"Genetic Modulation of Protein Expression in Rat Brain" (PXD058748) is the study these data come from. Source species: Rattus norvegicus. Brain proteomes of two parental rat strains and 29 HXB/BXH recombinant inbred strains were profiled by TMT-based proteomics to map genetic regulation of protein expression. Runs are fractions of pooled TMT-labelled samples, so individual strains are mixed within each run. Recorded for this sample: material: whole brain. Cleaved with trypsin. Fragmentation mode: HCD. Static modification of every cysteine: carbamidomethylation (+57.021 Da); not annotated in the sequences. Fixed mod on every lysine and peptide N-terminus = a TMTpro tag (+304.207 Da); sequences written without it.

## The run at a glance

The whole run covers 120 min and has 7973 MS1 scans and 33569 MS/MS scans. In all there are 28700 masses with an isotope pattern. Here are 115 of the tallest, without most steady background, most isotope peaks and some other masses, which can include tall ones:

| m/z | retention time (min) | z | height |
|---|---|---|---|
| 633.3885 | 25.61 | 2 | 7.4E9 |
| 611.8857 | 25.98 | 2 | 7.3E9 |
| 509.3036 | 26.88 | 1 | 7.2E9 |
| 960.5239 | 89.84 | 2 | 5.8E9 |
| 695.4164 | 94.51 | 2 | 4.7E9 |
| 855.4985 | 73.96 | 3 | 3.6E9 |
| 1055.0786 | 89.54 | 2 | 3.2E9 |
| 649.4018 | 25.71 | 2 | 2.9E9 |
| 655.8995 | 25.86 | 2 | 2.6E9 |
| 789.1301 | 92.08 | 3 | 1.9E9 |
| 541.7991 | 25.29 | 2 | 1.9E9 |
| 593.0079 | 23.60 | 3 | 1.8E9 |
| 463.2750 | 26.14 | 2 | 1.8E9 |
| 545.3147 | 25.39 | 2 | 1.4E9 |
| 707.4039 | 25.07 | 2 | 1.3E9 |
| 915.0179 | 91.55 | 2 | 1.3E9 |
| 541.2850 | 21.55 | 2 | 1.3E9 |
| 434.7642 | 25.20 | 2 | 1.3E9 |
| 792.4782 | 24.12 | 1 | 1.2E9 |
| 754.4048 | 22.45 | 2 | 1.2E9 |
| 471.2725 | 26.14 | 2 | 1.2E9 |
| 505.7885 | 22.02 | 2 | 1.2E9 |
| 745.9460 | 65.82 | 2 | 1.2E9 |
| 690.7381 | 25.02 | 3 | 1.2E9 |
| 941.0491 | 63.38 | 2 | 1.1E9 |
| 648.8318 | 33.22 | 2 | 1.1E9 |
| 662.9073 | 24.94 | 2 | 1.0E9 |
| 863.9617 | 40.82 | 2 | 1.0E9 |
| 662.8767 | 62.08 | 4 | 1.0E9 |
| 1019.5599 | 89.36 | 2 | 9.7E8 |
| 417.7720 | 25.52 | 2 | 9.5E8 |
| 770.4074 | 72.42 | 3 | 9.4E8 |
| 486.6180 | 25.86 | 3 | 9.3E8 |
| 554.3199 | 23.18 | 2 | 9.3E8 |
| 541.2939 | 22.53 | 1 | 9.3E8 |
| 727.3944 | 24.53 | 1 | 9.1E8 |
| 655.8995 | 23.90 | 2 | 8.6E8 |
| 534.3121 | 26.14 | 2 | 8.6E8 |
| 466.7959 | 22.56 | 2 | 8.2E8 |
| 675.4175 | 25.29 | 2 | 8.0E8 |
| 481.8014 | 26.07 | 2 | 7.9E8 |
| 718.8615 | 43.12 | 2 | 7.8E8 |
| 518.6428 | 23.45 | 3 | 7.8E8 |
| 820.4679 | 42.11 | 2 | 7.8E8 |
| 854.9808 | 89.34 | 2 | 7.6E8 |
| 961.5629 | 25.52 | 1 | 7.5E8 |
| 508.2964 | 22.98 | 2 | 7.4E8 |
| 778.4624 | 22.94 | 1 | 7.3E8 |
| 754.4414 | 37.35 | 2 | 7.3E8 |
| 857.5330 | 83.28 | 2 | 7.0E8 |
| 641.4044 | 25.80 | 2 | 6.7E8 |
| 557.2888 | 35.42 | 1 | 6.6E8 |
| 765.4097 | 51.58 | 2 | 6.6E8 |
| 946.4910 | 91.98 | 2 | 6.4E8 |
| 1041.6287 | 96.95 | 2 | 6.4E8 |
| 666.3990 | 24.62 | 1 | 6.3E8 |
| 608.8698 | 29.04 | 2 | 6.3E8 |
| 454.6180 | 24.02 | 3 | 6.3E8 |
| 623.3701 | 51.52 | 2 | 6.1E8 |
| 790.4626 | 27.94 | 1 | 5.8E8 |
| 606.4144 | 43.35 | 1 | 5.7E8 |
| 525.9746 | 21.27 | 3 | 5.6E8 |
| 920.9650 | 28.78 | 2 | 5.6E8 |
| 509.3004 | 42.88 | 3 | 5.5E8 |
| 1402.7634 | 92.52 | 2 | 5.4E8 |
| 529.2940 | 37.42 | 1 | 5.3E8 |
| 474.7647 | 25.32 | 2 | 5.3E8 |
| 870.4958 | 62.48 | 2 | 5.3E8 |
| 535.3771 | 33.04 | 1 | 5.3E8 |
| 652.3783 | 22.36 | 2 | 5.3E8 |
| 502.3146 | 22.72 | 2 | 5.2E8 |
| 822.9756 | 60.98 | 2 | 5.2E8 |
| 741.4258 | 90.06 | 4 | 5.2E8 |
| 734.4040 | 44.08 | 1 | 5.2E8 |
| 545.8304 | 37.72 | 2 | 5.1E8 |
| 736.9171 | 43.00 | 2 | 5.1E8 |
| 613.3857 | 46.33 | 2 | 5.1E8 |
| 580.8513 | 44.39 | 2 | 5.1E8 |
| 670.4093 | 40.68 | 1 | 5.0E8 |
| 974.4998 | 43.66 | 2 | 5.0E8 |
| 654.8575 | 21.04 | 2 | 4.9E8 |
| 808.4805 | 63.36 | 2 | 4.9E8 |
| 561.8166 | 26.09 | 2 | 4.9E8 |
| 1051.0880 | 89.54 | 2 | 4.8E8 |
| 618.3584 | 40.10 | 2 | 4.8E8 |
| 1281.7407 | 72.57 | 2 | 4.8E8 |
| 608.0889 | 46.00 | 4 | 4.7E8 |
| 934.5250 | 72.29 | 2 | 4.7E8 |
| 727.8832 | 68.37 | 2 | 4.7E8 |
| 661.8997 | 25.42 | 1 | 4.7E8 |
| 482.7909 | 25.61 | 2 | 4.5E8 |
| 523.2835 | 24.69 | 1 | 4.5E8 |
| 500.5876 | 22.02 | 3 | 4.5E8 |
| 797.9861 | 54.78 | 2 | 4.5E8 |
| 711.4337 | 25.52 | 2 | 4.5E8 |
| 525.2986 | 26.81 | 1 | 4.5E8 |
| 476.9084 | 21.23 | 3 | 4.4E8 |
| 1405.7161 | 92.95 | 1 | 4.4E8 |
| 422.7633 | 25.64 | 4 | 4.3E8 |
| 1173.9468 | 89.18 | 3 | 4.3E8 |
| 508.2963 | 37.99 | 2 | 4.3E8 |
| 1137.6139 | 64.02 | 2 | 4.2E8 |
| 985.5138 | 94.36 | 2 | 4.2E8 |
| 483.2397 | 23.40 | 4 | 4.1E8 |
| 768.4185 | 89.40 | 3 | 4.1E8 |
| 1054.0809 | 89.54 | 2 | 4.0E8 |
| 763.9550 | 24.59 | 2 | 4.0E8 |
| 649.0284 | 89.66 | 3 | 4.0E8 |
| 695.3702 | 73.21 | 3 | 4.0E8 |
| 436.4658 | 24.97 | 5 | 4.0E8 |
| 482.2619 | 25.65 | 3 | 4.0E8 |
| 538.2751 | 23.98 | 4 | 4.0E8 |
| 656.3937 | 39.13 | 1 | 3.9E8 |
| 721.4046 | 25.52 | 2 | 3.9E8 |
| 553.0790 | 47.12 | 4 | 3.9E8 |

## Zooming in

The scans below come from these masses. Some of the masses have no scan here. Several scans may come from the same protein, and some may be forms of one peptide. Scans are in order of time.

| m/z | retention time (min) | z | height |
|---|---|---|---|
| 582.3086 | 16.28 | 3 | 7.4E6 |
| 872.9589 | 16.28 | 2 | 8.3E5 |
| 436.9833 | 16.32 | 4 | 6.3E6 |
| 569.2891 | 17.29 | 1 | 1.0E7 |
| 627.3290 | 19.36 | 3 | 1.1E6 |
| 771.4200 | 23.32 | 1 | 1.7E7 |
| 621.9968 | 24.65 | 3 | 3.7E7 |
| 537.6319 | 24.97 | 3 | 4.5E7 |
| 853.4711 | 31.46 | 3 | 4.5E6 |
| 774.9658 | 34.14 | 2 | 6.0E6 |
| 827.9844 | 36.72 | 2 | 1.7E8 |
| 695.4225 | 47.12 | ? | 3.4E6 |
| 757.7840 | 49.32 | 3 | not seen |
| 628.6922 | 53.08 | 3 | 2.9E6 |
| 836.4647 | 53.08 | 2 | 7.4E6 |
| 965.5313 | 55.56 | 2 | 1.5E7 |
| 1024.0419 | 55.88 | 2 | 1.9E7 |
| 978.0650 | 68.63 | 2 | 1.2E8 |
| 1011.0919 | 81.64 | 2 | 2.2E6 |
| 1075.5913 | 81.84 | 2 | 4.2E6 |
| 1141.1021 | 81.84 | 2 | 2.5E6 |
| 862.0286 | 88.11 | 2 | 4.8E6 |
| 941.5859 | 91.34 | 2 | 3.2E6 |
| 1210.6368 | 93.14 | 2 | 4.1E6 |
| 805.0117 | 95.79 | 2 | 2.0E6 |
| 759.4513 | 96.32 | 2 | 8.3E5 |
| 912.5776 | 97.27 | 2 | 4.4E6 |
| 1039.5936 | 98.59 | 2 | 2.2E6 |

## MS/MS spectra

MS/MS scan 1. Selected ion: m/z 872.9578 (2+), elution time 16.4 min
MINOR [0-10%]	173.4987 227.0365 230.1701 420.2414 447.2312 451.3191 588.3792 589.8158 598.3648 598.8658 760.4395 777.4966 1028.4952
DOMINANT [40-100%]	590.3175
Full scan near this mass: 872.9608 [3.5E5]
Matched peaks:
- y1 +K, 451.32
- y2 +H, 588.38
- b1 +D, 420.24
- b7, 1028.50
Top candidate: DGEHGLDEHK
P(correct): 90%

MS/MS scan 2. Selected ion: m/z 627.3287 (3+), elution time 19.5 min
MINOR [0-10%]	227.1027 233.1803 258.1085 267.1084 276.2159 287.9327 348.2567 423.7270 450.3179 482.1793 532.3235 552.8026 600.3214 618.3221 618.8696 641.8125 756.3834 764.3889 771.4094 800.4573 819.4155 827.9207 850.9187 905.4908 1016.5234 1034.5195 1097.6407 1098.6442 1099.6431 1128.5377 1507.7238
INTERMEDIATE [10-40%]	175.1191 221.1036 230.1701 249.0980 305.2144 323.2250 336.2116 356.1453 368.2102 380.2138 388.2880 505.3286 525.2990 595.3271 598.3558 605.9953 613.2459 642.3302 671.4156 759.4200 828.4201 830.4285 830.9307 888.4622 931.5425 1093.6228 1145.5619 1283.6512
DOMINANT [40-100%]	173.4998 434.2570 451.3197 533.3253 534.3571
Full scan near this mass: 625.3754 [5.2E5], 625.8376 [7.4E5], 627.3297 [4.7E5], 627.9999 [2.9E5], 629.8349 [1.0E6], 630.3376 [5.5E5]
Matched peaks:
- y1 +K, 451.32
- y2 +M[Oxidation], 598.36
- y3++ +H, 368.21
- b1 +E, 434.26
- b2 +V, 533.33
- b4 +PE, 759.42
- b5 +E, 888.46
- b6 +Q, 1016.52
- b7 +E, 1145.56
- b8++ +H, 641.81
- y2-CH4SO, 534.36
- y3-CH4SO, 671.42
- y3-CH4SO++, 336.21
- y4-CH4SO, 800.46
- y4-H2O++, 423.73
- y8-CH4SO, 1283.65
- b7-NH3, 1128.54
- a2, 505.33
- precursor-CH4SO+++, 606.00
- internal PEE, 356.15
- internal PEEQE, 613.25
- cleaved tag, 305.21
Top candidate: EVPEEQEHM[Oxidation]K
P(correct): 99%

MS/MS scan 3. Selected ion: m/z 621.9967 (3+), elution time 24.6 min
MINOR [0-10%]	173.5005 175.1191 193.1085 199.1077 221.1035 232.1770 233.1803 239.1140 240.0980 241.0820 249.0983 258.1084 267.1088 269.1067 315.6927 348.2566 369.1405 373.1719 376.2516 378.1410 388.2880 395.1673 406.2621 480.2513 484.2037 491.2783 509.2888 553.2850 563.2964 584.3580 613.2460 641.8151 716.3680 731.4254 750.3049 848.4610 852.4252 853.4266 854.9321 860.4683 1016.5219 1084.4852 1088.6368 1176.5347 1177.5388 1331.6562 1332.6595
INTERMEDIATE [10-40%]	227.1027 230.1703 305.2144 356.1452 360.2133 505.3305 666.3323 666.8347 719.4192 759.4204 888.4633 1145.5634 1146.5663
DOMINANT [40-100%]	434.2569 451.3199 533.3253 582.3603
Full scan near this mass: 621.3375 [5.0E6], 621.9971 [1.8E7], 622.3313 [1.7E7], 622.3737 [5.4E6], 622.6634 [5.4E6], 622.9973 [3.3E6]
Compared with scan 2, this peptide measures about 16.00 Da lighter. Recurring here: that scan's b1, b2, b4, b5, b6, b7, b8++ and y1. Moved by the same mass, divided by the ion's charge: scan 2's y2 to 582.36, y3++ to 360.21.
Matched peaks:
- y1 +K, 451.32
- y2 +M, 582.36
- y3 +H, 719.42
- y3++, 360.21
- y4 +E, 848.46
- y6++ +EQ, 553.29
- y8 +PE, 1331.66
- y8++, 666.33
- b1 +E, 434.26
- b2 +V, 533.33
- b4 +PE, 759.42
- b5 +E, 888.46
- b6 +Q, 1016.52
- b7 +E, 1145.56
- b8++ +H, 641.82
- y5-NH3++, 480.25
- a1, 406.26
- a2, 505.33
- a4, 731.43
- a5, 860.47
- internal PE-CO, 199.11
- internal PE, 227.10
- internal EH-CO, 239.11
- internal EQ-H2O, 240.10
- internal EH-H2O, 249.10
- internal EQ, 258.11
- internal EH, 267.11
- internal HM, 269.11
- internal PEE, 356.15
- internal QEH, 395.17
- internal PEEQ, 484.20
- internal PEEQE, 613.25
- internal PEEQEH, 750.30
- cleaved tag, 305.21
- y8++ isotope, 666.83
- b7 isotope, 1146.57
Top candidate: EVPEEQEHMK
P(correct): 99%

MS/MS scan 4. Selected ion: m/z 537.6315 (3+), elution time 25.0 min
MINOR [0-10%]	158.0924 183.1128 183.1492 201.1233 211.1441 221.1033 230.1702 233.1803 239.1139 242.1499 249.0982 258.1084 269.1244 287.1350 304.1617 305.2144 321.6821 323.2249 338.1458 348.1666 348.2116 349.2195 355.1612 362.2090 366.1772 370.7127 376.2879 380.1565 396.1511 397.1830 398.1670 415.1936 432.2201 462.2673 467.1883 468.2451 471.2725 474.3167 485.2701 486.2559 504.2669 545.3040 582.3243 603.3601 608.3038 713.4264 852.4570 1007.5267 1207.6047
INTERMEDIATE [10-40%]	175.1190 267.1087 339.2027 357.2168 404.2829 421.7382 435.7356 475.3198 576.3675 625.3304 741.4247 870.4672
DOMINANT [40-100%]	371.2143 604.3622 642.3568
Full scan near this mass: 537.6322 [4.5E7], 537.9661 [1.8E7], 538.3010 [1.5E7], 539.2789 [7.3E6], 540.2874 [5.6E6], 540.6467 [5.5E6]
Matched peaks:
- y1 +R, 175.12
- y2 +E, 304.16
- y3 +Q, 432.22
- y4 +L, 545.30
- y5 +P, 642.36
- y5++, 321.68
- y8 +HEV, 1007.53
- y8++, 504.27
- y10 +AE, 1207.60
- b1 +V, 404.28
- b2 +A, 475.32
- b3 +E, 604.36
- b4 +H, 741.42
- b4++, 371.21
- b5 +E, 870.47
- b5++, 435.74
- b6++ +V, 485.27
- y1-NH3, 158.09
- y2-NH3, 287.14
- y3-NH3, 415.19
- y5-NH3, 625.33
- b4-H2O++, 362.21
- b5-H2O, 852.46
- a1, 376.29
- a3, 576.37
- a4, 713.43
- internal PL-CO, 183.15
- internal PL, 211.14
- internal EH-CO, 239.11
- internal LQ, 242.15
- internal EH-H2O, 249.10
- internal QE, 258.11
- internal EH, 267.11
- internal AEH, 338.15
- internal PLQ, 339.20
- internal HEV-H2O, 348.17
- internal HEV, 366.18
- internal EHE, 396.15
- internal AEHE, 467.19
- internal PLQE, 468.25
- cleaved tag, 305.21
Top candidate: VAEHEVPLQER
P(correct): 99%

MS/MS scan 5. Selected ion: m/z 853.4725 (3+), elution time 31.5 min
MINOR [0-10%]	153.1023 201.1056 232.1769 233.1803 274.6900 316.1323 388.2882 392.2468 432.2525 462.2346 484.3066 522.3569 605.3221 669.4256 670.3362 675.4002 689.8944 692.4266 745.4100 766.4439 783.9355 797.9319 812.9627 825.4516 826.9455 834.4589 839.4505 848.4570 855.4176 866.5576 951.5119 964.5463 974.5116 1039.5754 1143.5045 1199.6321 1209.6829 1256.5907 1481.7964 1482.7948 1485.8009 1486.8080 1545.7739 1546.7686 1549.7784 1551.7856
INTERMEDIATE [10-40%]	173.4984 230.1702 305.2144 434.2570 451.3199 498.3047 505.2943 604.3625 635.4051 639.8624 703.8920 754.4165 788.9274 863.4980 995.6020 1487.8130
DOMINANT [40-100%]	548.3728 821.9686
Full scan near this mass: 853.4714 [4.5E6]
Matched peaks:
- y1 +K, 451.32
- y2 +P, 548.37
- y2++, 274.69
- y3 +S, 635.41
- y4 +M, 766.44
- y5 +P, 863.50
- y5++, 432.25
- y6 +T, 964.55
- b1 +E, 434.26
- b2 +K, 866.56
- b3 +E, 995.60
- b3++, 498.30
- b6++ +PGE, 639.86
- b7++ +Q, 703.89
- b8++ +T, 754.42
- b9++ +S, 797.93
- b10++ +T, 848.46
- y12-NH3, 1546.77
- b8-H2O++, 745.41
- b9-H2O++, 788.93
- b10-H2O++, 839.45
- internal PMS, 316.13
- cleaved tag, 305.21
Top candidate: EKEPGEQTSTPMSPK
P(correct): 99%

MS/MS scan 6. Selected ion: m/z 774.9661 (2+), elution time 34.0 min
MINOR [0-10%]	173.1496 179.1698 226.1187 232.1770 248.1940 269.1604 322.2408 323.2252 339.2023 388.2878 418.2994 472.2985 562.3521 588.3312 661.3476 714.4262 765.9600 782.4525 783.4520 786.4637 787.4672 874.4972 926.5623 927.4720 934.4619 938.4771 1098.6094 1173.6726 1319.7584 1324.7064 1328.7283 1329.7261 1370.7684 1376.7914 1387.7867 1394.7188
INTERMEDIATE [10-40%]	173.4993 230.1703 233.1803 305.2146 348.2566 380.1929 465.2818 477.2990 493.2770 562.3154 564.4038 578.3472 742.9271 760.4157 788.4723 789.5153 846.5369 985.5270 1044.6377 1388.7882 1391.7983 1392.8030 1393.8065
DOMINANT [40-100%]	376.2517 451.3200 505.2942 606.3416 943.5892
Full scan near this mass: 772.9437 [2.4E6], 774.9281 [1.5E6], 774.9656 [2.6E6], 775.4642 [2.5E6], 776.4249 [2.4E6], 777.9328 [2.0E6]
Matched peaks:
- y1 +K, 451.32
- y2 +I, 564.40
- y4 +PQ, 789.52
- y5 +G, 846.54
- y6 +P, 943.59
- y6++, 472.30
- y7 +T, 1044.64
- y8 +E, 1173.67
- b1 +A, 376.25
- b2 +E, 505.29
- b3 +T, 606.34
- b5 +PG, 760.42
- b7 +PQ, 985.53
- b8 +I, 1098.61
- y6-NH3, 926.56
- b3-H2O, 588.33
- a1, 348.26
- a2, 477.30
- a3, 578.35
- precursor-H2O++, 765.96
- internal PQ, 226.12
- internal PQI, 339.20
- internal PGPQ, 380.19
- internal PGPQI, 493.28
- cleaved tag, 305.21
Top candidate: AETPGPQIK
P(correct): 99%

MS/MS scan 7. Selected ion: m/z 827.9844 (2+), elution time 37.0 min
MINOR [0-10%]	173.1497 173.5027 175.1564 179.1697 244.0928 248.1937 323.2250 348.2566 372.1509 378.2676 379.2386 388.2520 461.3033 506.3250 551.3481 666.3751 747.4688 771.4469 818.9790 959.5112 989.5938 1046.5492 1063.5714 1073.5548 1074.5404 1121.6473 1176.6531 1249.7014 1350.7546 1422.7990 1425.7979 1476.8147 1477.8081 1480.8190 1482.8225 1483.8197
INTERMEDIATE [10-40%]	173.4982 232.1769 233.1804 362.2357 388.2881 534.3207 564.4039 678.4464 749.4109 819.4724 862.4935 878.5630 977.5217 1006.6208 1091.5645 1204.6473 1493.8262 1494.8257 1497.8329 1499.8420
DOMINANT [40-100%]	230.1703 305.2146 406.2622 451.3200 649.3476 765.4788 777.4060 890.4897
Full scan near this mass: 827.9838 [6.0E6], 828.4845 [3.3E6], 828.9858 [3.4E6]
Matched peaks:
- y1 +K, 451.32
- y2 +I, 564.40
- y3 +N, 678.45
- y4 +S, 765.48
- y5 +I, 878.56
- y6 +Q, 1006.62
- y7 +D, 1121.65
- y8 +Q, 1249.70
- b1 +T, 406.26
- b2 +Q, 534.32
- b3 +D, 649.35
- b4 +Q, 777.41
- b5 +I, 890.49
- b6 +S, 977.52
- b7 +N, 1091.56
- b8 +I, 1204.65
- y4-H2O, 747.47
- y6-NH3, 989.59
- b6-H2O, 959.51
- b7-H2O, 1073.55
- b7-NH3, 1074.54
- a1, 378.27
- a2, 506.33
- a4, 749.41
- a5, 862.49
- a7, 1063.57
- a8, 1176.65
- precursor-H2O++, 818.98
- precursor-NH3++, 819.47
- internal QD, 244.09
- internal QDQ, 372.15
- cleaved tag, 305.21
Top candidate: TQDQISNIK
P(correct): 99%

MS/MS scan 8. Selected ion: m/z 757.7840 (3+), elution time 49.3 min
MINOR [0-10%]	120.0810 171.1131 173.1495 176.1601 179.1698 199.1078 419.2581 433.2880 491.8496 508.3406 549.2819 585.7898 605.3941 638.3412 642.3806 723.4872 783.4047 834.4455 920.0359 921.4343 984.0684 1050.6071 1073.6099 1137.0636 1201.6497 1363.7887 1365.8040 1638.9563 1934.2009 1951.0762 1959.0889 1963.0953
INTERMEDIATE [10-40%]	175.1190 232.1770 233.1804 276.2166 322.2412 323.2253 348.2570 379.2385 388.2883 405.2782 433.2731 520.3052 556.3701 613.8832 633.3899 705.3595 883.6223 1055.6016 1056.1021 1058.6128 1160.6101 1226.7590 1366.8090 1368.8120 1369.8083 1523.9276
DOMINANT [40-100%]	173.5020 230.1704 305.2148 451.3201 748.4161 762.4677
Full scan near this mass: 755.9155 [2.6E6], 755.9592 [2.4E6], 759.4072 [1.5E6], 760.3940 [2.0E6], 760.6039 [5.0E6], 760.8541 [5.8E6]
Matched peaks:
- y1 +K, 451.32
- y2 +K, 883.62
- y3++ +V, 491.85
- y4++ +E, 556.37
- y5 +D, 1226.76
- y5++, 613.88
- y8 +PTV, 1523.93
- y8++, 762.47
- y9 +D, 1638.96
- y11++ +SL, 920.04
- b1 +Q, 433.27
- b2 +S, 520.31
- b3 +L, 633.39
- b4 +D, 748.42
- b8, 1160.61
- a1, 405.28
- a3, 605.39
- internal PT-CO, 171.11
- internal PT, 199.11
- cleaved tag, 305.21
Top candidate: QSLDPTVDEVKK
P(correct): 99%

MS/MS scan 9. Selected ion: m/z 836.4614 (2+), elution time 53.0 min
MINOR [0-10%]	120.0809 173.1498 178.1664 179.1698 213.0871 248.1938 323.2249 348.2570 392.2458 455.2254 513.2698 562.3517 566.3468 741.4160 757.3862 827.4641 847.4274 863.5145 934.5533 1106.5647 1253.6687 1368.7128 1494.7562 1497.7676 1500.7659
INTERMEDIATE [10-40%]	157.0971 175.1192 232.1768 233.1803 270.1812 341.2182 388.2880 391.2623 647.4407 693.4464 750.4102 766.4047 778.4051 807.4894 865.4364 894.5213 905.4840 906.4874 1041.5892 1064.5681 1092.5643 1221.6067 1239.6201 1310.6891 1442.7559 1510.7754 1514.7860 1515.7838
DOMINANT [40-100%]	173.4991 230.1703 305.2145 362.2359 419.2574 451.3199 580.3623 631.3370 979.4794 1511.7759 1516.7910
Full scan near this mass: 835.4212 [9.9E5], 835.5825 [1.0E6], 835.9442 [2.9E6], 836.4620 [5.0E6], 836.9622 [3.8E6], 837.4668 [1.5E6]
Matched peaks:
- y1 +K, 451.32
- y2 +E, 580.36
- y3 +L, 693.45
- y4 +N, 807.49
- y5 +S, 894.52
- y6 +F, 1041.59
- y8 +PD, 1253.67
- y9 +G, 1310.69
- b1 +G, 362.24
- b2 +G, 419.26
- b4 +PD, 631.34
- b5 +F, 778.41
- b6 +S, 865.44
- b7 +N, 979.48
- b8 +L, 1092.56
- b9 +E, 1221.61
- y2-H2O, 562.35
- b6-H2O, 847.43
- a2, 391.26
- a5, 750.41
- a8, 1064.57
- precursor-H2O++, 827.46
- internal PD, 213.09
- imm(F), 120.08
- cleaved tag, 305.21
Top candidate: GGPDFSNLEK
P(correct): 99%

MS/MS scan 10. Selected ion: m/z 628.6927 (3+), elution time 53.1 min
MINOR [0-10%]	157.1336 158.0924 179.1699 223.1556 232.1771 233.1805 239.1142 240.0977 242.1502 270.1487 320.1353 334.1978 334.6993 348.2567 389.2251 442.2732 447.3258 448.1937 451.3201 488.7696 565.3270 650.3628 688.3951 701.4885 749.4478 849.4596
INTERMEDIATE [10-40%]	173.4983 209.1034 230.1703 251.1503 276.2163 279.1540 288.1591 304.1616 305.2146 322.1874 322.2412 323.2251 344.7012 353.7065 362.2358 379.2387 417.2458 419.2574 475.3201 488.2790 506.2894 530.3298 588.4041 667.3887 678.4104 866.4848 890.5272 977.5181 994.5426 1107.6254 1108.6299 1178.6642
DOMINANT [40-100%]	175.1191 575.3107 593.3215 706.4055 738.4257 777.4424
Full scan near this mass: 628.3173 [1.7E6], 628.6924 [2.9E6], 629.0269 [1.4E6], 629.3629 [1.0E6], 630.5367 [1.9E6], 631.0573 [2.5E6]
Matched peaks:
- y1 +R, 175.12
- y2 +E, 304.16
- y3 +L, 417.25
- y4 +L, 530.33
- y5 +H, 667.39
- y5++, 334.20
- y6 +A, 738.43
- y7 +Q, 866.48
- y8 +Q, 994.54
- y9 +L, 1107.63
- y10 +A, 1178.66
- b1 +N, 419.26
- b2 +S, 506.29
- b3 +S, 593.32
- b4 +L, 706.41
- b5 +A, 777.44
- b6 +L, 890.53
- y1-NH3, 158.09
- y5-NH3, 650.36
- y7-NH3, 849.46
- y8-NH3, 977.52
- y8-H2O++, 488.77
- b2-H2O, 488.28
- b3-H2O, 575.31
- b4-H2O, 688.40
- a3, 565.33
- a4, 678.41
- a5, 749.45
- internal AH, 209.10
- internal HL-CO, 223.16
- internal LQ, 242.15
- internal HL, 251.15
- internal AHL, 322.19
- cleaved tag, 305.21
- y9 isotope, 1108.63
Top candidate: NSSLALQQAHLLER
P(correct): 99%

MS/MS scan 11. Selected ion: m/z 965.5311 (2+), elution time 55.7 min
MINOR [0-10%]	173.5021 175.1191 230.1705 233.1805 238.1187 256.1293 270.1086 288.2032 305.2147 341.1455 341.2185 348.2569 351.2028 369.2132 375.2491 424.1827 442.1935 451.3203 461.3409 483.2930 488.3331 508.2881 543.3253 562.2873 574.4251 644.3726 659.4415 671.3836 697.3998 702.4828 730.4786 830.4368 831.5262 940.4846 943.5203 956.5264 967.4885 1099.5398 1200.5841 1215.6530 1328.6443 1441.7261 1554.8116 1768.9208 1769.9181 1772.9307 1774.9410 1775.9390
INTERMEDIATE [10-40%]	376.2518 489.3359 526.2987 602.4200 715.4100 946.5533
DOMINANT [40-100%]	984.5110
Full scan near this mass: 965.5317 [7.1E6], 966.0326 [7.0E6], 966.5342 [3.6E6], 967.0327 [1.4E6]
Matched peaks:
- y1 +R, 175.12
- y2 +I, 288.20
- y5 +PGT, 543.33
- y6 +T, 644.37
- y7 +A, 715.41
- y8 +D, 830.44
- y10 +PG, 984.51
- y11 +D, 1099.54
- y12 +T, 1200.58
- y14 +GA, 1328.64
- y15 +I, 1441.73
- y16 +L, 1554.81
- b1 +A, 376.25
- b2 +L, 489.34
- b3 +I, 602.42
- b4 +G, 659.44
- b5 +A, 730.48
- b6 +T, 831.53
- b7 +D, 946.55
- b10 +PGD, 1215.65
- y5-NH3, 526.30
- y7-H2O, 697.40
- y10-NH3, 967.49
- a1, 348.26
- a2, 461.34
- a3, 574.43
- a5, 702.48
- precursor-H2O++, 956.53
- internal TPG-H2O, 238.12
- internal TPG, 256.13
- internal DPG, 270.11
- internal PGDA, 341.15
- internal PGTI, 369.21
- internal PGDAT, 442.19
- cleaved tag, 305.21
Top candidate: ALIGATDPGDATPGTIR
P(correct): 99%

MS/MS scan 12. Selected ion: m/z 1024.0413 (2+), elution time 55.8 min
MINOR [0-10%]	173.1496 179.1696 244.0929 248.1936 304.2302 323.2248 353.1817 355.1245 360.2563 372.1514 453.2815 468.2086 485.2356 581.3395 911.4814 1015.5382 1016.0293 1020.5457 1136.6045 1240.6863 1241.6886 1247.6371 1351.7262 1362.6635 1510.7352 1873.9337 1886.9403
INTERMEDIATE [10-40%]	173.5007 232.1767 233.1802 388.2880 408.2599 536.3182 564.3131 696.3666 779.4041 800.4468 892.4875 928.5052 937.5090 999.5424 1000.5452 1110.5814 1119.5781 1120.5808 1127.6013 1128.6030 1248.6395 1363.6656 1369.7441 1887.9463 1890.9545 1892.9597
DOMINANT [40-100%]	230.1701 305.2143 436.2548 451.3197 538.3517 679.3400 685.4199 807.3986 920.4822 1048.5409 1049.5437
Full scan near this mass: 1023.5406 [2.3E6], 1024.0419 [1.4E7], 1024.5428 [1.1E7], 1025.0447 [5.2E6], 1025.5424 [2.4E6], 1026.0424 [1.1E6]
Matched peaks:
- y1 +K, 451.32
- y2 +S, 538.35
- y3 +F, 685.42
- y4 +D, 800.45
- y5 +Q, 928.51
- y6 +A, 999.54
- y7 +Q, 1127.60
- y8 +L, 1240.69
- b1 +M, 436.25
- b2 +Q, 564.31
- b3 +D, 679.34
- b4 +Q, 807.40
- b5 +L, 920.48
- b6 +Q, 1048.54
- b7 +A, 1119.58
- b8 +Q, 1247.64
- b9 +D, 1362.66
- y5-NH3, 911.48
- y7-NH3, 1110.58
- y9-NH3, 1351.73
- a1, 408.26
- a2, 536.32
- a4, 779.40
- a5, 892.49
- a6, 1020.55
- internal QD, 244.09
- internal QDQ, 372.15
- internal QDQL, 485.24
- cleaved tag, 305.21
- y6 isotope, 1000.55
- b6 isotope, 1049.54
- y7 isotope, 1128.60
- y8 isotope, 1241.69
Top candidate: MQDQLQAQDFSK
P(correct): 99%

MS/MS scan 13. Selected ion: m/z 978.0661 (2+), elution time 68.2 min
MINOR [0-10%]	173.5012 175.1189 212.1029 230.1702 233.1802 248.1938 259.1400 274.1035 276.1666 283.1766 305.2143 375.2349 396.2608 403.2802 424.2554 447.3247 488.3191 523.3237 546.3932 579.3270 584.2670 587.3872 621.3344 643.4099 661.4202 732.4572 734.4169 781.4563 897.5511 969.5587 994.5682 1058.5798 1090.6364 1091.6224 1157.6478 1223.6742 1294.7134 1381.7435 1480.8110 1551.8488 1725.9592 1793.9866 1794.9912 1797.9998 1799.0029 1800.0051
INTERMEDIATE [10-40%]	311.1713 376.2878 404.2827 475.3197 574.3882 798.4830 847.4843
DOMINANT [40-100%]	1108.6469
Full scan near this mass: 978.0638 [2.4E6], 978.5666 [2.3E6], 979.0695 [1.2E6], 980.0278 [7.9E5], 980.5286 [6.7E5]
Matched peaks:
- y1 +R, 175.12
- y2 +T, 276.17
- y3 +V, 375.23
- y4 +I, 488.32
- y5 +V, 587.39
- y7 +PN, 798.48
- y8 +V, 897.55
- y10 +PN, 1108.65
- y11 +D, 1223.67
- y12 +A, 1294.71
- y13 +S, 1381.74
- y14 +V, 1480.81
- y15 +A, 1551.85
- b1 +V, 404.28
- b2 +A, 475.32
- b3 +V, 574.39
- b4 +S, 661.42
- b5 +A, 732.46
- b6 +D, 847.48
- b8 +PN, 1058.58
- b9 +V, 1157.65
- y2-NH3, 259.14
- y7-NH3, 781.46
- y9-NH3, 994.57
- y10-H2O, 1090.64
- y10-NH3, 1091.62
- b4-H2O, 643.41
- a1, 376.29
- a2, 447.32
- a3, 546.39
- precursor-NH3++, 969.56
- internal PN, 212.10
- internal SAD, 274.10
- internal PNV, 311.17
- internal PNVI, 424.26
- internal PNVIV, 523.32
- internal PNVPNV, 621.33
- cleaved tag, 305.21
Top candidate: VAVSADPNVPNVIVTR
P(correct): 99%

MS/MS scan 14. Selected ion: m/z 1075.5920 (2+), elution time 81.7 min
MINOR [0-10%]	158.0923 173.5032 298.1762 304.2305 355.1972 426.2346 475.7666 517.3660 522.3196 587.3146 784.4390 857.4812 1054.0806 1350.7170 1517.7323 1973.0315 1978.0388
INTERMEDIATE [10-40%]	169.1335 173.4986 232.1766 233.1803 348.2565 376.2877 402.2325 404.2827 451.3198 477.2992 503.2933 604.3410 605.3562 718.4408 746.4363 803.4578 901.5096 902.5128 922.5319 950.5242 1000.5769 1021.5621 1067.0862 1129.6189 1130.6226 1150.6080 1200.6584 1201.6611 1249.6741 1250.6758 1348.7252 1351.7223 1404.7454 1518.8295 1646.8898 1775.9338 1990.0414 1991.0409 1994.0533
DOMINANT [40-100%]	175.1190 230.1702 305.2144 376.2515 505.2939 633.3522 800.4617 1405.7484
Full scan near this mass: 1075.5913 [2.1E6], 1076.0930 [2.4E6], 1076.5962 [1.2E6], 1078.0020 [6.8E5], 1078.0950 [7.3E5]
Matched peaks:
- y1 +R, 175.12
- y5, 503.29
- y6 +T, 604.34
- y8 +PV, 800.46
- y9 +T, 901.51
- y10 +V, 1000.58
- y11 +E, 1129.62
- y12 +A, 1200.66
- y14 +GF, 1404.75
- b1 +A, 376.25
- b2 +E, 505.29
- b3 +Q, 633.35
- b4 +L, 746.44
- b5 +G, 803.46
- b6 +F, 950.52
- b7 +A, 1021.56
- b8 +E, 1150.61
- b9 +V, 1249.67
- b10 +T, 1350.72
- b15, 1775.93
- y1-NH3, 158.09
- y6-NH3, 587.31
- a1, 348.26
- a2, 477.30
- a3, 605.36
- a4, 718.44
- a6, 922.53
- precursor-NH3++, 1067.09
- internal VTP, 298.18
- internal PVTG, 355.20
- internal PVTGA, 426.23
- cleaved tag, 305.21
- y9 isotope, 902.51
- y12 isotope, 1201.66
- b9 isotope, 1250.68
Top candidate: AEQLGFAEVTPVTGASLR
P(correct): 99%

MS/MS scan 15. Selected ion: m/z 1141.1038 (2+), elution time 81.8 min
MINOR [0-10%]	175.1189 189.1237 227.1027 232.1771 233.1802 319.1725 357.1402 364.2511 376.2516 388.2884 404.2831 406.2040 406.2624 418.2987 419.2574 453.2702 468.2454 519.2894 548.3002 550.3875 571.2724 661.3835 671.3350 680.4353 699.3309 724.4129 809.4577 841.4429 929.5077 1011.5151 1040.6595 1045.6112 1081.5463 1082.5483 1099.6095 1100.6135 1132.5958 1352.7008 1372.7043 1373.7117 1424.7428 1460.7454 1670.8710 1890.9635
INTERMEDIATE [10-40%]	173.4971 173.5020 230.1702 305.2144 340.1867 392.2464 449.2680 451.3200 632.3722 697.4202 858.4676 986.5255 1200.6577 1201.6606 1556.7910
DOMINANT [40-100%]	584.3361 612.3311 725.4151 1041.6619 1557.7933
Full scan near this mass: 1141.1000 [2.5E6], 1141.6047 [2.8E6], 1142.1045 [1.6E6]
Matched peaks:
- y1 +R, 175.12
- y3 +SG, 319.17
- y4 +S, 406.20
- y5 +L, 519.29
- y6 +L, 632.37
- y8 +PE, 858.47
- y9 +A, 929.51
- y10 +G, 986.53
- y11 +L, 1099.61
- y12 +T, 1200.66
- y14 +GD, 1372.70
- y16 +PS, 1556.79
- b1 +S, 392.25
- b2 +G, 449.27
- b3 +Y, 612.33
- b4 +I, 725.42
- b8, 1081.55
- b11 +TLG, 1352.70
- y8-NH3, 841.44
- a1, 364.25
- a3, 584.34
- a4, 697.42
- precursor-NH3++, 1132.60
- internal PE, 227.10
- internal PEL, 340.19
- internal PSGD, 357.14
- internal PELL, 453.27
- internal PSGDTL, 571.27
- cleaved tag, 305.21
- b8 isotope, 1082.55
- y12 isotope, 1201.66
Top candidate: SGYIPSGDTLGAPELLSSGR
P(correct): 99%

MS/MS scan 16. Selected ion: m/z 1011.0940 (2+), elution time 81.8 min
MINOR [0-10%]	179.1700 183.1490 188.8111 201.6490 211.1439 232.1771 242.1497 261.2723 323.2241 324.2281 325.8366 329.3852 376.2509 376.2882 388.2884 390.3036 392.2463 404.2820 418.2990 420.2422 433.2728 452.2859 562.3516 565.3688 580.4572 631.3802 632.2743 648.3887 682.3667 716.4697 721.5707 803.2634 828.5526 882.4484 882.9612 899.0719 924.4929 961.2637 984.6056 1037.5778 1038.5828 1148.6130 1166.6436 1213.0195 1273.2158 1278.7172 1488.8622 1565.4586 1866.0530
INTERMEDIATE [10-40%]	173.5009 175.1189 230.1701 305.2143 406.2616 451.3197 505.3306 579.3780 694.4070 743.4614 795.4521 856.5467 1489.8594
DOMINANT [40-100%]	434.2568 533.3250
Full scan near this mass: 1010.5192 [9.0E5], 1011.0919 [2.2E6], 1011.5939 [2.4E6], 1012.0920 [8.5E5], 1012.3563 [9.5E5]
Matched peaks:
- y1 +K, 451.32
- y2 +Q, 579.38
- y3 +D, 694.41
- y4 +T, 795.45
- y5 +E, 924.49
- y6 +I, 1037.58
- y8 +IQ, 1278.72
- y10 +PL, 1488.86
- b1 +E, 434.26
- b2 +V, 533.33
- b4 +PL, 743.46
- b5 +I, 856.55
- b6 +Q, 984.61
- y2-NH3, 562.35
- y7-NH3, 1148.61
- a1, 406.26
- a2, 505.33
- a5, 828.55
- internal PL-CO, 183.15
- internal PL, 211.14
- internal IQ, 242.15
- internal PLI, 324.23
- internal PLIQ, 452.29
- internal PLIQI, 565.37
- cleaved tag, 305.21
Top candidate: EVPLIQIETDQK
P(correct): 99%

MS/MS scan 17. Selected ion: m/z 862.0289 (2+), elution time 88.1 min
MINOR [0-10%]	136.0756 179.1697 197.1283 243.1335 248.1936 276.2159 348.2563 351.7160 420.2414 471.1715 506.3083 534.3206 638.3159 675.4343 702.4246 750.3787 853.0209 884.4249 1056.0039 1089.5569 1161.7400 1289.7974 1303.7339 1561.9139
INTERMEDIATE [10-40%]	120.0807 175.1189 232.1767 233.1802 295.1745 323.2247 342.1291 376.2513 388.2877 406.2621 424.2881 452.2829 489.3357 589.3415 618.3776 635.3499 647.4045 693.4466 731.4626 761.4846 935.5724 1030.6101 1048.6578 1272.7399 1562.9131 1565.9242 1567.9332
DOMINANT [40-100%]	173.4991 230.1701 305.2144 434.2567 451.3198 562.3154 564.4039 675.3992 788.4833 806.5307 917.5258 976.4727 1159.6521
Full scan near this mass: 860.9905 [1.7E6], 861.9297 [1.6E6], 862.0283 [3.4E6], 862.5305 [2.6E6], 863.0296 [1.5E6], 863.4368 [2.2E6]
Matched peaks:
- y1 +K, 451.32
- y2 +L, 564.40
- y3 +E, 693.45
- y4 +L, 806.53
- y5 +E, 935.57
- y6 +I, 1048.66
- y7 +I, 1161.74
- y8 +Q, 1289.80
- b1 +E, 434.26
- b2 +Q, 562.32
- b3 +I, 675.40
- b4 +I, 788.48
- b5 +E, 917.53
- b6 +L, 1030.61
- b7 +E, 1159.65
- b8 +L, 1272.74
- y3-H2O, 675.43
- a1, 406.26
- a2, 534.32
- a3, 647.40
- precursor-H2O++, 853.02
- internal IE, 243.13
- cleaved tag, 305.21
Top candidate: EQIIELELK
P(correct): 99%

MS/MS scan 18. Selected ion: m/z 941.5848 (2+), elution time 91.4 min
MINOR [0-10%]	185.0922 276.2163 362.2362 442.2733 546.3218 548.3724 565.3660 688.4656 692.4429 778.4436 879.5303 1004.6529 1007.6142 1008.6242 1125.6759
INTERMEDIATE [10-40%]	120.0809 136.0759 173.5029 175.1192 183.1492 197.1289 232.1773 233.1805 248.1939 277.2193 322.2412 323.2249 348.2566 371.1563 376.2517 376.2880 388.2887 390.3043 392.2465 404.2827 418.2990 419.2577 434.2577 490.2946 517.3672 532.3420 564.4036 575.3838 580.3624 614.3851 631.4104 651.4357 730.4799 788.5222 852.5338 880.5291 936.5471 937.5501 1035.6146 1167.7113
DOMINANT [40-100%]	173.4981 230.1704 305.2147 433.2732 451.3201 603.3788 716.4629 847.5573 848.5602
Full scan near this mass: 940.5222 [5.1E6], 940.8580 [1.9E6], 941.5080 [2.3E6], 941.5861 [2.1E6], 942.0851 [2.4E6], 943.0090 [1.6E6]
Matched peaks:
- y1 +K, 451.32
- y2 +L, 564.40
- y3 +S, 651.44
- y5 +PV, 847.56
- b1 +Q, 433.27
- b2 +G, 490.29
- b3 +L, 603.38
- b4 +L, 716.46
- b5 +Y, 879.53
- b6 +G, 936.55
- b7 +V, 1035.61
- a3, 575.38
- a4, 688.47
- a7, 1007.61
- imm(Y), 136.08
- cleaved tag, 305.21
- y5 isotope, 848.56
- b6 isotope, 937.55
Top candidate: QGLLYGVPVSLK
P(correct): 99%

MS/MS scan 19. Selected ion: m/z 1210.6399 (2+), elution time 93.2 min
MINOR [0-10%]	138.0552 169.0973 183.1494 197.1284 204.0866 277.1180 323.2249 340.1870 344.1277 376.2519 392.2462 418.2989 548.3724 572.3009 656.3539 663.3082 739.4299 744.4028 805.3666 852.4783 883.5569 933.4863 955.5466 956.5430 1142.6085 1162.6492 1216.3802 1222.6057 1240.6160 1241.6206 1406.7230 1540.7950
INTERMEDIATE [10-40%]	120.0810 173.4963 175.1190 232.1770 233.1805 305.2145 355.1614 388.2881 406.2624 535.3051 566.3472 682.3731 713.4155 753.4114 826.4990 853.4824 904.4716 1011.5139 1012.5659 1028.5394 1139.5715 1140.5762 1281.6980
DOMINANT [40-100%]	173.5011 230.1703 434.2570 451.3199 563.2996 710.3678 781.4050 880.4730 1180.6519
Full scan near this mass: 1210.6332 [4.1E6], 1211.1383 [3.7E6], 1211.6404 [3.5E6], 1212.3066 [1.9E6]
Matched peaks:
- y1 +K, 451.32
- y2 +D, 566.35
- y3 +F, 713.42
- y4 +L, 826.50
- y5 +E, 955.55
- y6 +G, 1012.57
- y8 +PA, 1180.65
- y9 +T, 1281.70
- y11 +MQ, 1540.80
- b1 +E, 434.26
- b2 +E, 563.30
- b3 +F, 710.37
- b4 +A, 781.41
- b5 +V, 880.47
- b6 +M, 1011.51
- b7 +Q, 1139.57
- b8 +T, 1240.62
- y8-H2O, 1162.65
- b8-H2O, 1222.61
- a1, 406.26
- a2, 535.31
- a3, 682.37
- a4, 753.41
- a5, 852.48
- internal PA, 169.10
- internal EF, 277.12
- internal PAGE, 355.16
- imm(F), 120.08
- cleaved tag, 305.21
- y5 isotope, 956.54
- b7 isotope, 1140.58
- b8 isotope, 1241.62
Top candidate: EEFAVMQTPAGELFDK
P(correct): 99%

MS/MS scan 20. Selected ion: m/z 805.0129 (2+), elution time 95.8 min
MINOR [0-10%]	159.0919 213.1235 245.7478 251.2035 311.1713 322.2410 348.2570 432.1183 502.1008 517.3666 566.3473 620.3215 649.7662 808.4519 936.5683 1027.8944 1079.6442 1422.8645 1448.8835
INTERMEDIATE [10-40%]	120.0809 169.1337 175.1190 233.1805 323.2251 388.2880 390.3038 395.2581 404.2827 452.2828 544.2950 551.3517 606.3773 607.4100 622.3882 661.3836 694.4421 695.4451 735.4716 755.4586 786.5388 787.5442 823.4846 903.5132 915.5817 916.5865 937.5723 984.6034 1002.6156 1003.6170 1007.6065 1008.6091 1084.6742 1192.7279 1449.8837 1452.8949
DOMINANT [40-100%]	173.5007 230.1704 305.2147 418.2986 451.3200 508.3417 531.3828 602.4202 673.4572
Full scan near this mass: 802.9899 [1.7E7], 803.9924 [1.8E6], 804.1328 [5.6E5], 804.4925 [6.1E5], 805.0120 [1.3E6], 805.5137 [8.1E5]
Matched peaks:
- y1 +K, 451.32
- y2 +G, 508.34
- y3 +V, 607.41
- y4 +S, 694.44
- y5 +E, 823.48
- y6 +L, 936.57
- y7 +A, 1007.61
- b1 +I, 418.30
- b2 +L, 531.38
- b3 +A, 602.42
- b4 +A, 673.46
- b5 +L, 786.54
- b6 +E, 915.58
- b7 +S, 1002.62
- b7-H2O, 984.60
- a1, 390.30
- cleaved tag, 305.21
- b7 isotope, 1003.62
Top candidate: ILAALESVGK
P(correct): 99%

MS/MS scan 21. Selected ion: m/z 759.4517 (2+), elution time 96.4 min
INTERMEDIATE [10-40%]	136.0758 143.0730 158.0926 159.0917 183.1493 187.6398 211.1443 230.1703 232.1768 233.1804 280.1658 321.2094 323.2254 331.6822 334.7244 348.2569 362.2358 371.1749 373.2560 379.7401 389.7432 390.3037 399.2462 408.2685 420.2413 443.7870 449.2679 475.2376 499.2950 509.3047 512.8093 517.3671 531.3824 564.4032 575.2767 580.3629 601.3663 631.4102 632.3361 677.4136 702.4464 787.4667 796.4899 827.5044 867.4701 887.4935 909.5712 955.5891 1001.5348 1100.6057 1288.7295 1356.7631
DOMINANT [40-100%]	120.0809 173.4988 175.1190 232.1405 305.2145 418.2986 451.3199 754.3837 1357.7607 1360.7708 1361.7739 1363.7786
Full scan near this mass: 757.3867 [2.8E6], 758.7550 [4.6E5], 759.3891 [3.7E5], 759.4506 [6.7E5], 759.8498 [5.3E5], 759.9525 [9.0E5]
Matched peaks:
- y1 +R, 175.12
- y2 +G, 232.14
- y6, 632.34
- y9 +ALA, 887.49
- y10 +N, 1001.53
- y11 +V, 1100.61
- b1 +L, 418.30
- b2 +V, 517.37
- b3 +N, 631.41
- b4 +A, 702.45
- y1-NH3, 158.09
- b7-H2O, 955.59
- a1, 390.30
- cleaved tag, 305.21
Top candidate: LVNALASLAEGR
P(correct): 99%

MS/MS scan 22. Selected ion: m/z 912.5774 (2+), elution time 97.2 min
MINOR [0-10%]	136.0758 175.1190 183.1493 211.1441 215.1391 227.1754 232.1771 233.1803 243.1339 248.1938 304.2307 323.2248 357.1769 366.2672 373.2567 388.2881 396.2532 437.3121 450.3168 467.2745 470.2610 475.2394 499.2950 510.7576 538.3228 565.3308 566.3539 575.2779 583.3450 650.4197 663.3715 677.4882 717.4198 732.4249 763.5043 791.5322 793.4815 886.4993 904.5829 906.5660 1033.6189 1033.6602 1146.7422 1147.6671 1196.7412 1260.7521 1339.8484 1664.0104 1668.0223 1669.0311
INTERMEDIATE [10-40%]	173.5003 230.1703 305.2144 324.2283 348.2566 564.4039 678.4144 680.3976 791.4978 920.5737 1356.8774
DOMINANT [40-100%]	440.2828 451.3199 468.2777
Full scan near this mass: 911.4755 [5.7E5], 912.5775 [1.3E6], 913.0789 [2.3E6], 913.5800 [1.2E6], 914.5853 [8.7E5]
Matched peaks:
- y1 +K, 451.32
- y2 +I, 564.40
- y3 +I, 677.49
- y4 +N, 791.53
- y5 +E, 920.57
- y6 +L, 1033.66
- y7 +L, 1146.74
- y9 +PL, 1356.88
- b1 +Y, 468.28
- b2 +P, 565.33
- b3 +L, 678.41
- b4 +L, 791.50
- b5 +L, 904.58
- b6 +E, 1033.62
- b7 +N, 1147.67
- b8 +I, 1260.75
- y9-NH3, 1339.85
- a1, 440.28
- a3, 650.42
- a4, 763.50
- internal PL-CO, 183.15
- internal PL, 211.14
- internal LE-CO, 215.14
- internal LL, 227.18
- internal LE, 243.13
- internal PLL, 324.23
- internal LEN, 357.18
- internal PLLL, 437.31
- internal LLEN, 470.26
- internal PLLLE, 566.35
- internal PLLLEN, 680.40
- imm(Y), 136.08
- cleaved tag, 305.21
Top candidate: YPLLLENIIK
P(correct): 99%

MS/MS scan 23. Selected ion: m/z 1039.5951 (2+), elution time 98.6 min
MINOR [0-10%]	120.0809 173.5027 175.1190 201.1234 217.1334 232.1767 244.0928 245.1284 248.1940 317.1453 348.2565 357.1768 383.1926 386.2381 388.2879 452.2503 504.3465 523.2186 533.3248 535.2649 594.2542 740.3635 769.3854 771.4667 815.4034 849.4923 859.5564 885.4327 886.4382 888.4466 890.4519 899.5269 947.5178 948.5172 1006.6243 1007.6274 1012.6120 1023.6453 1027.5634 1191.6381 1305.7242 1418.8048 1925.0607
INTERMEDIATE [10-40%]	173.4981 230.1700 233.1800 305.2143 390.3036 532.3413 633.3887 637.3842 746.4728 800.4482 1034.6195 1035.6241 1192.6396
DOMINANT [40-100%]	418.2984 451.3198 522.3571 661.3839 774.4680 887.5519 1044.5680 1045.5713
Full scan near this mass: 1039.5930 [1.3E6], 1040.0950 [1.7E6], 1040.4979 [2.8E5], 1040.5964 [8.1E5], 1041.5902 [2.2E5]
Matched peaks:
- y1 +K, 451.32
- y2 +A, 522.36
- y3 +D, 637.38
- y4 +Y, 800.45
- y5 +F, 947.52
- y6 +P, 1044.57
- y7 +F, 1191.64
- b1 +L, 418.30
- b2 +N, 532.34
- b3 +E, 661.38
- b4 +I, 774.47
- b5 +L, 887.55
- b6 +F, 1034.62
- a1, 390.30
- a2, 504.35
- a3, 633.39
- a4, 746.47
- a5, 859.56
- a6, 1006.62
- internal FP-CO, 217.13
- internal NE, 244.09
- internal FP, 245.13
- internal NEI, 357.18
- internal PFYD, 523.22
- internal PFYDA, 594.25
- imm(F), 120.08
- cleaved tag, 305.21
- y5 isotope, 948.52
- b6 isotope, 1035.62
- y6 isotope, 1045.57
Top candidate: LNEILFPFYDAK
P(correct): 99%

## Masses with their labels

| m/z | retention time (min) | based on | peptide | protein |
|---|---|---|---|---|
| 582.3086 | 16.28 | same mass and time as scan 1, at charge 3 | DGEHGLDEHK | Relch |
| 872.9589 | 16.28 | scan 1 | DGEHGLDEHK | Relch |
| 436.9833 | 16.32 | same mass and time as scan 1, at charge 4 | DGEHGLDEHK | Relch |
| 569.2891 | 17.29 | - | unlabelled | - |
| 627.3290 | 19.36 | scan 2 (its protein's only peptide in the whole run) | EVPEEQEHM[Oxidation]K | Agpat5 (rests on one peptide) |
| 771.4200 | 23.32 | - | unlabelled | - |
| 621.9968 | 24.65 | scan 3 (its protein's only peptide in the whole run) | EVPEEQEHMK | Agpat5 (rests on one peptide) |
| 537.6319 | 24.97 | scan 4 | VAEHEVPLQER | Relch |
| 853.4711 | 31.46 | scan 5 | EKEPGEQTSTPMSPK | Htt |
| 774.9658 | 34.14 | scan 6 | AETPGPQIK | Nudc |
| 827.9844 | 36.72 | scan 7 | TQDQISNIK | Lasp1 |
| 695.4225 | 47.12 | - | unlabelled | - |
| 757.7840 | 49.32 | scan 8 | QSLDPTVDEVKK | Rptor |
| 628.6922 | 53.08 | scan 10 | NSSLALQQAHLLER | Htt |
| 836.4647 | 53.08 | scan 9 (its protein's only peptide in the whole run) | GGPDFSNLEK | Nudcd2 (rests on one peptide) |
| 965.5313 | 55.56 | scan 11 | ALIGATDPGDATPGTIR | Nme3 |
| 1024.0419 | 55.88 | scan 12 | MQDQLQAQDFSK | Ehd3 |
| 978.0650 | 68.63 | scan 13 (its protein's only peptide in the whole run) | VAVSADPNVPNVIVTR | Arhgdia (rests on one peptide) |
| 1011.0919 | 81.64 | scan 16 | EVPLIQIETDQK | Sphkap |
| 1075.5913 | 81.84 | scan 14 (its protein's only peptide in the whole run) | AEQLGFAEVTPVTGASLR | Adar (rests on one peptide) |
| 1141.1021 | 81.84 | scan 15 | SGYIPSGDTLGAPELLSSGR | Tns1 |
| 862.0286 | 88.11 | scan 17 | EQIIELELK | Gcn1 |
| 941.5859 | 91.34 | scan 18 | QGLLYGVPVSLK | Faah |
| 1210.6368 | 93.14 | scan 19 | EEFAVMQTPAGELFDK | Gcn1 |
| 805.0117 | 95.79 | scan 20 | ILAALESVGK | Plcb4 |
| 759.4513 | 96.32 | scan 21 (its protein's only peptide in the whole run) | LVNALASLAEGR | Armc9 (rests on one peptide) |
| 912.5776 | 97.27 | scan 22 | YPLLLENIIK | Arhgef11 |
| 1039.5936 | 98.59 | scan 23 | LNEILFPFYDAK | Plcb4 |

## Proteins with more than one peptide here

- Scans 1 and 4: 2 peptides of RAB11 binding and LisH domain, coiled-coil and HEAT repeat containing (Relch, A0A8I6GIS7). These scans cover residues 204-214 and 721-730 of its 1202 residues.
- Scans 5 and 10: 2 peptides of Huntingtin (Htt, P51111). These scans cover residues 590-603 and 1158-1172 of its 3110 residues.
- Scans 17 and 19: 2 peptides of Stalled ribosome sensor GCN1 (Gcn1, F1LRI5). These scans cover residues 761-776 and 803-811 of its 2671 residues.
- Scans 20 and 23: 2 peptides of 1-phosphatidylinositol 4,5-bisphosphate phosphodiesterase beta-4 (Plcb4, Q9QW07). These scans cover residues 79-88 and 255-266 of its 1175 residues.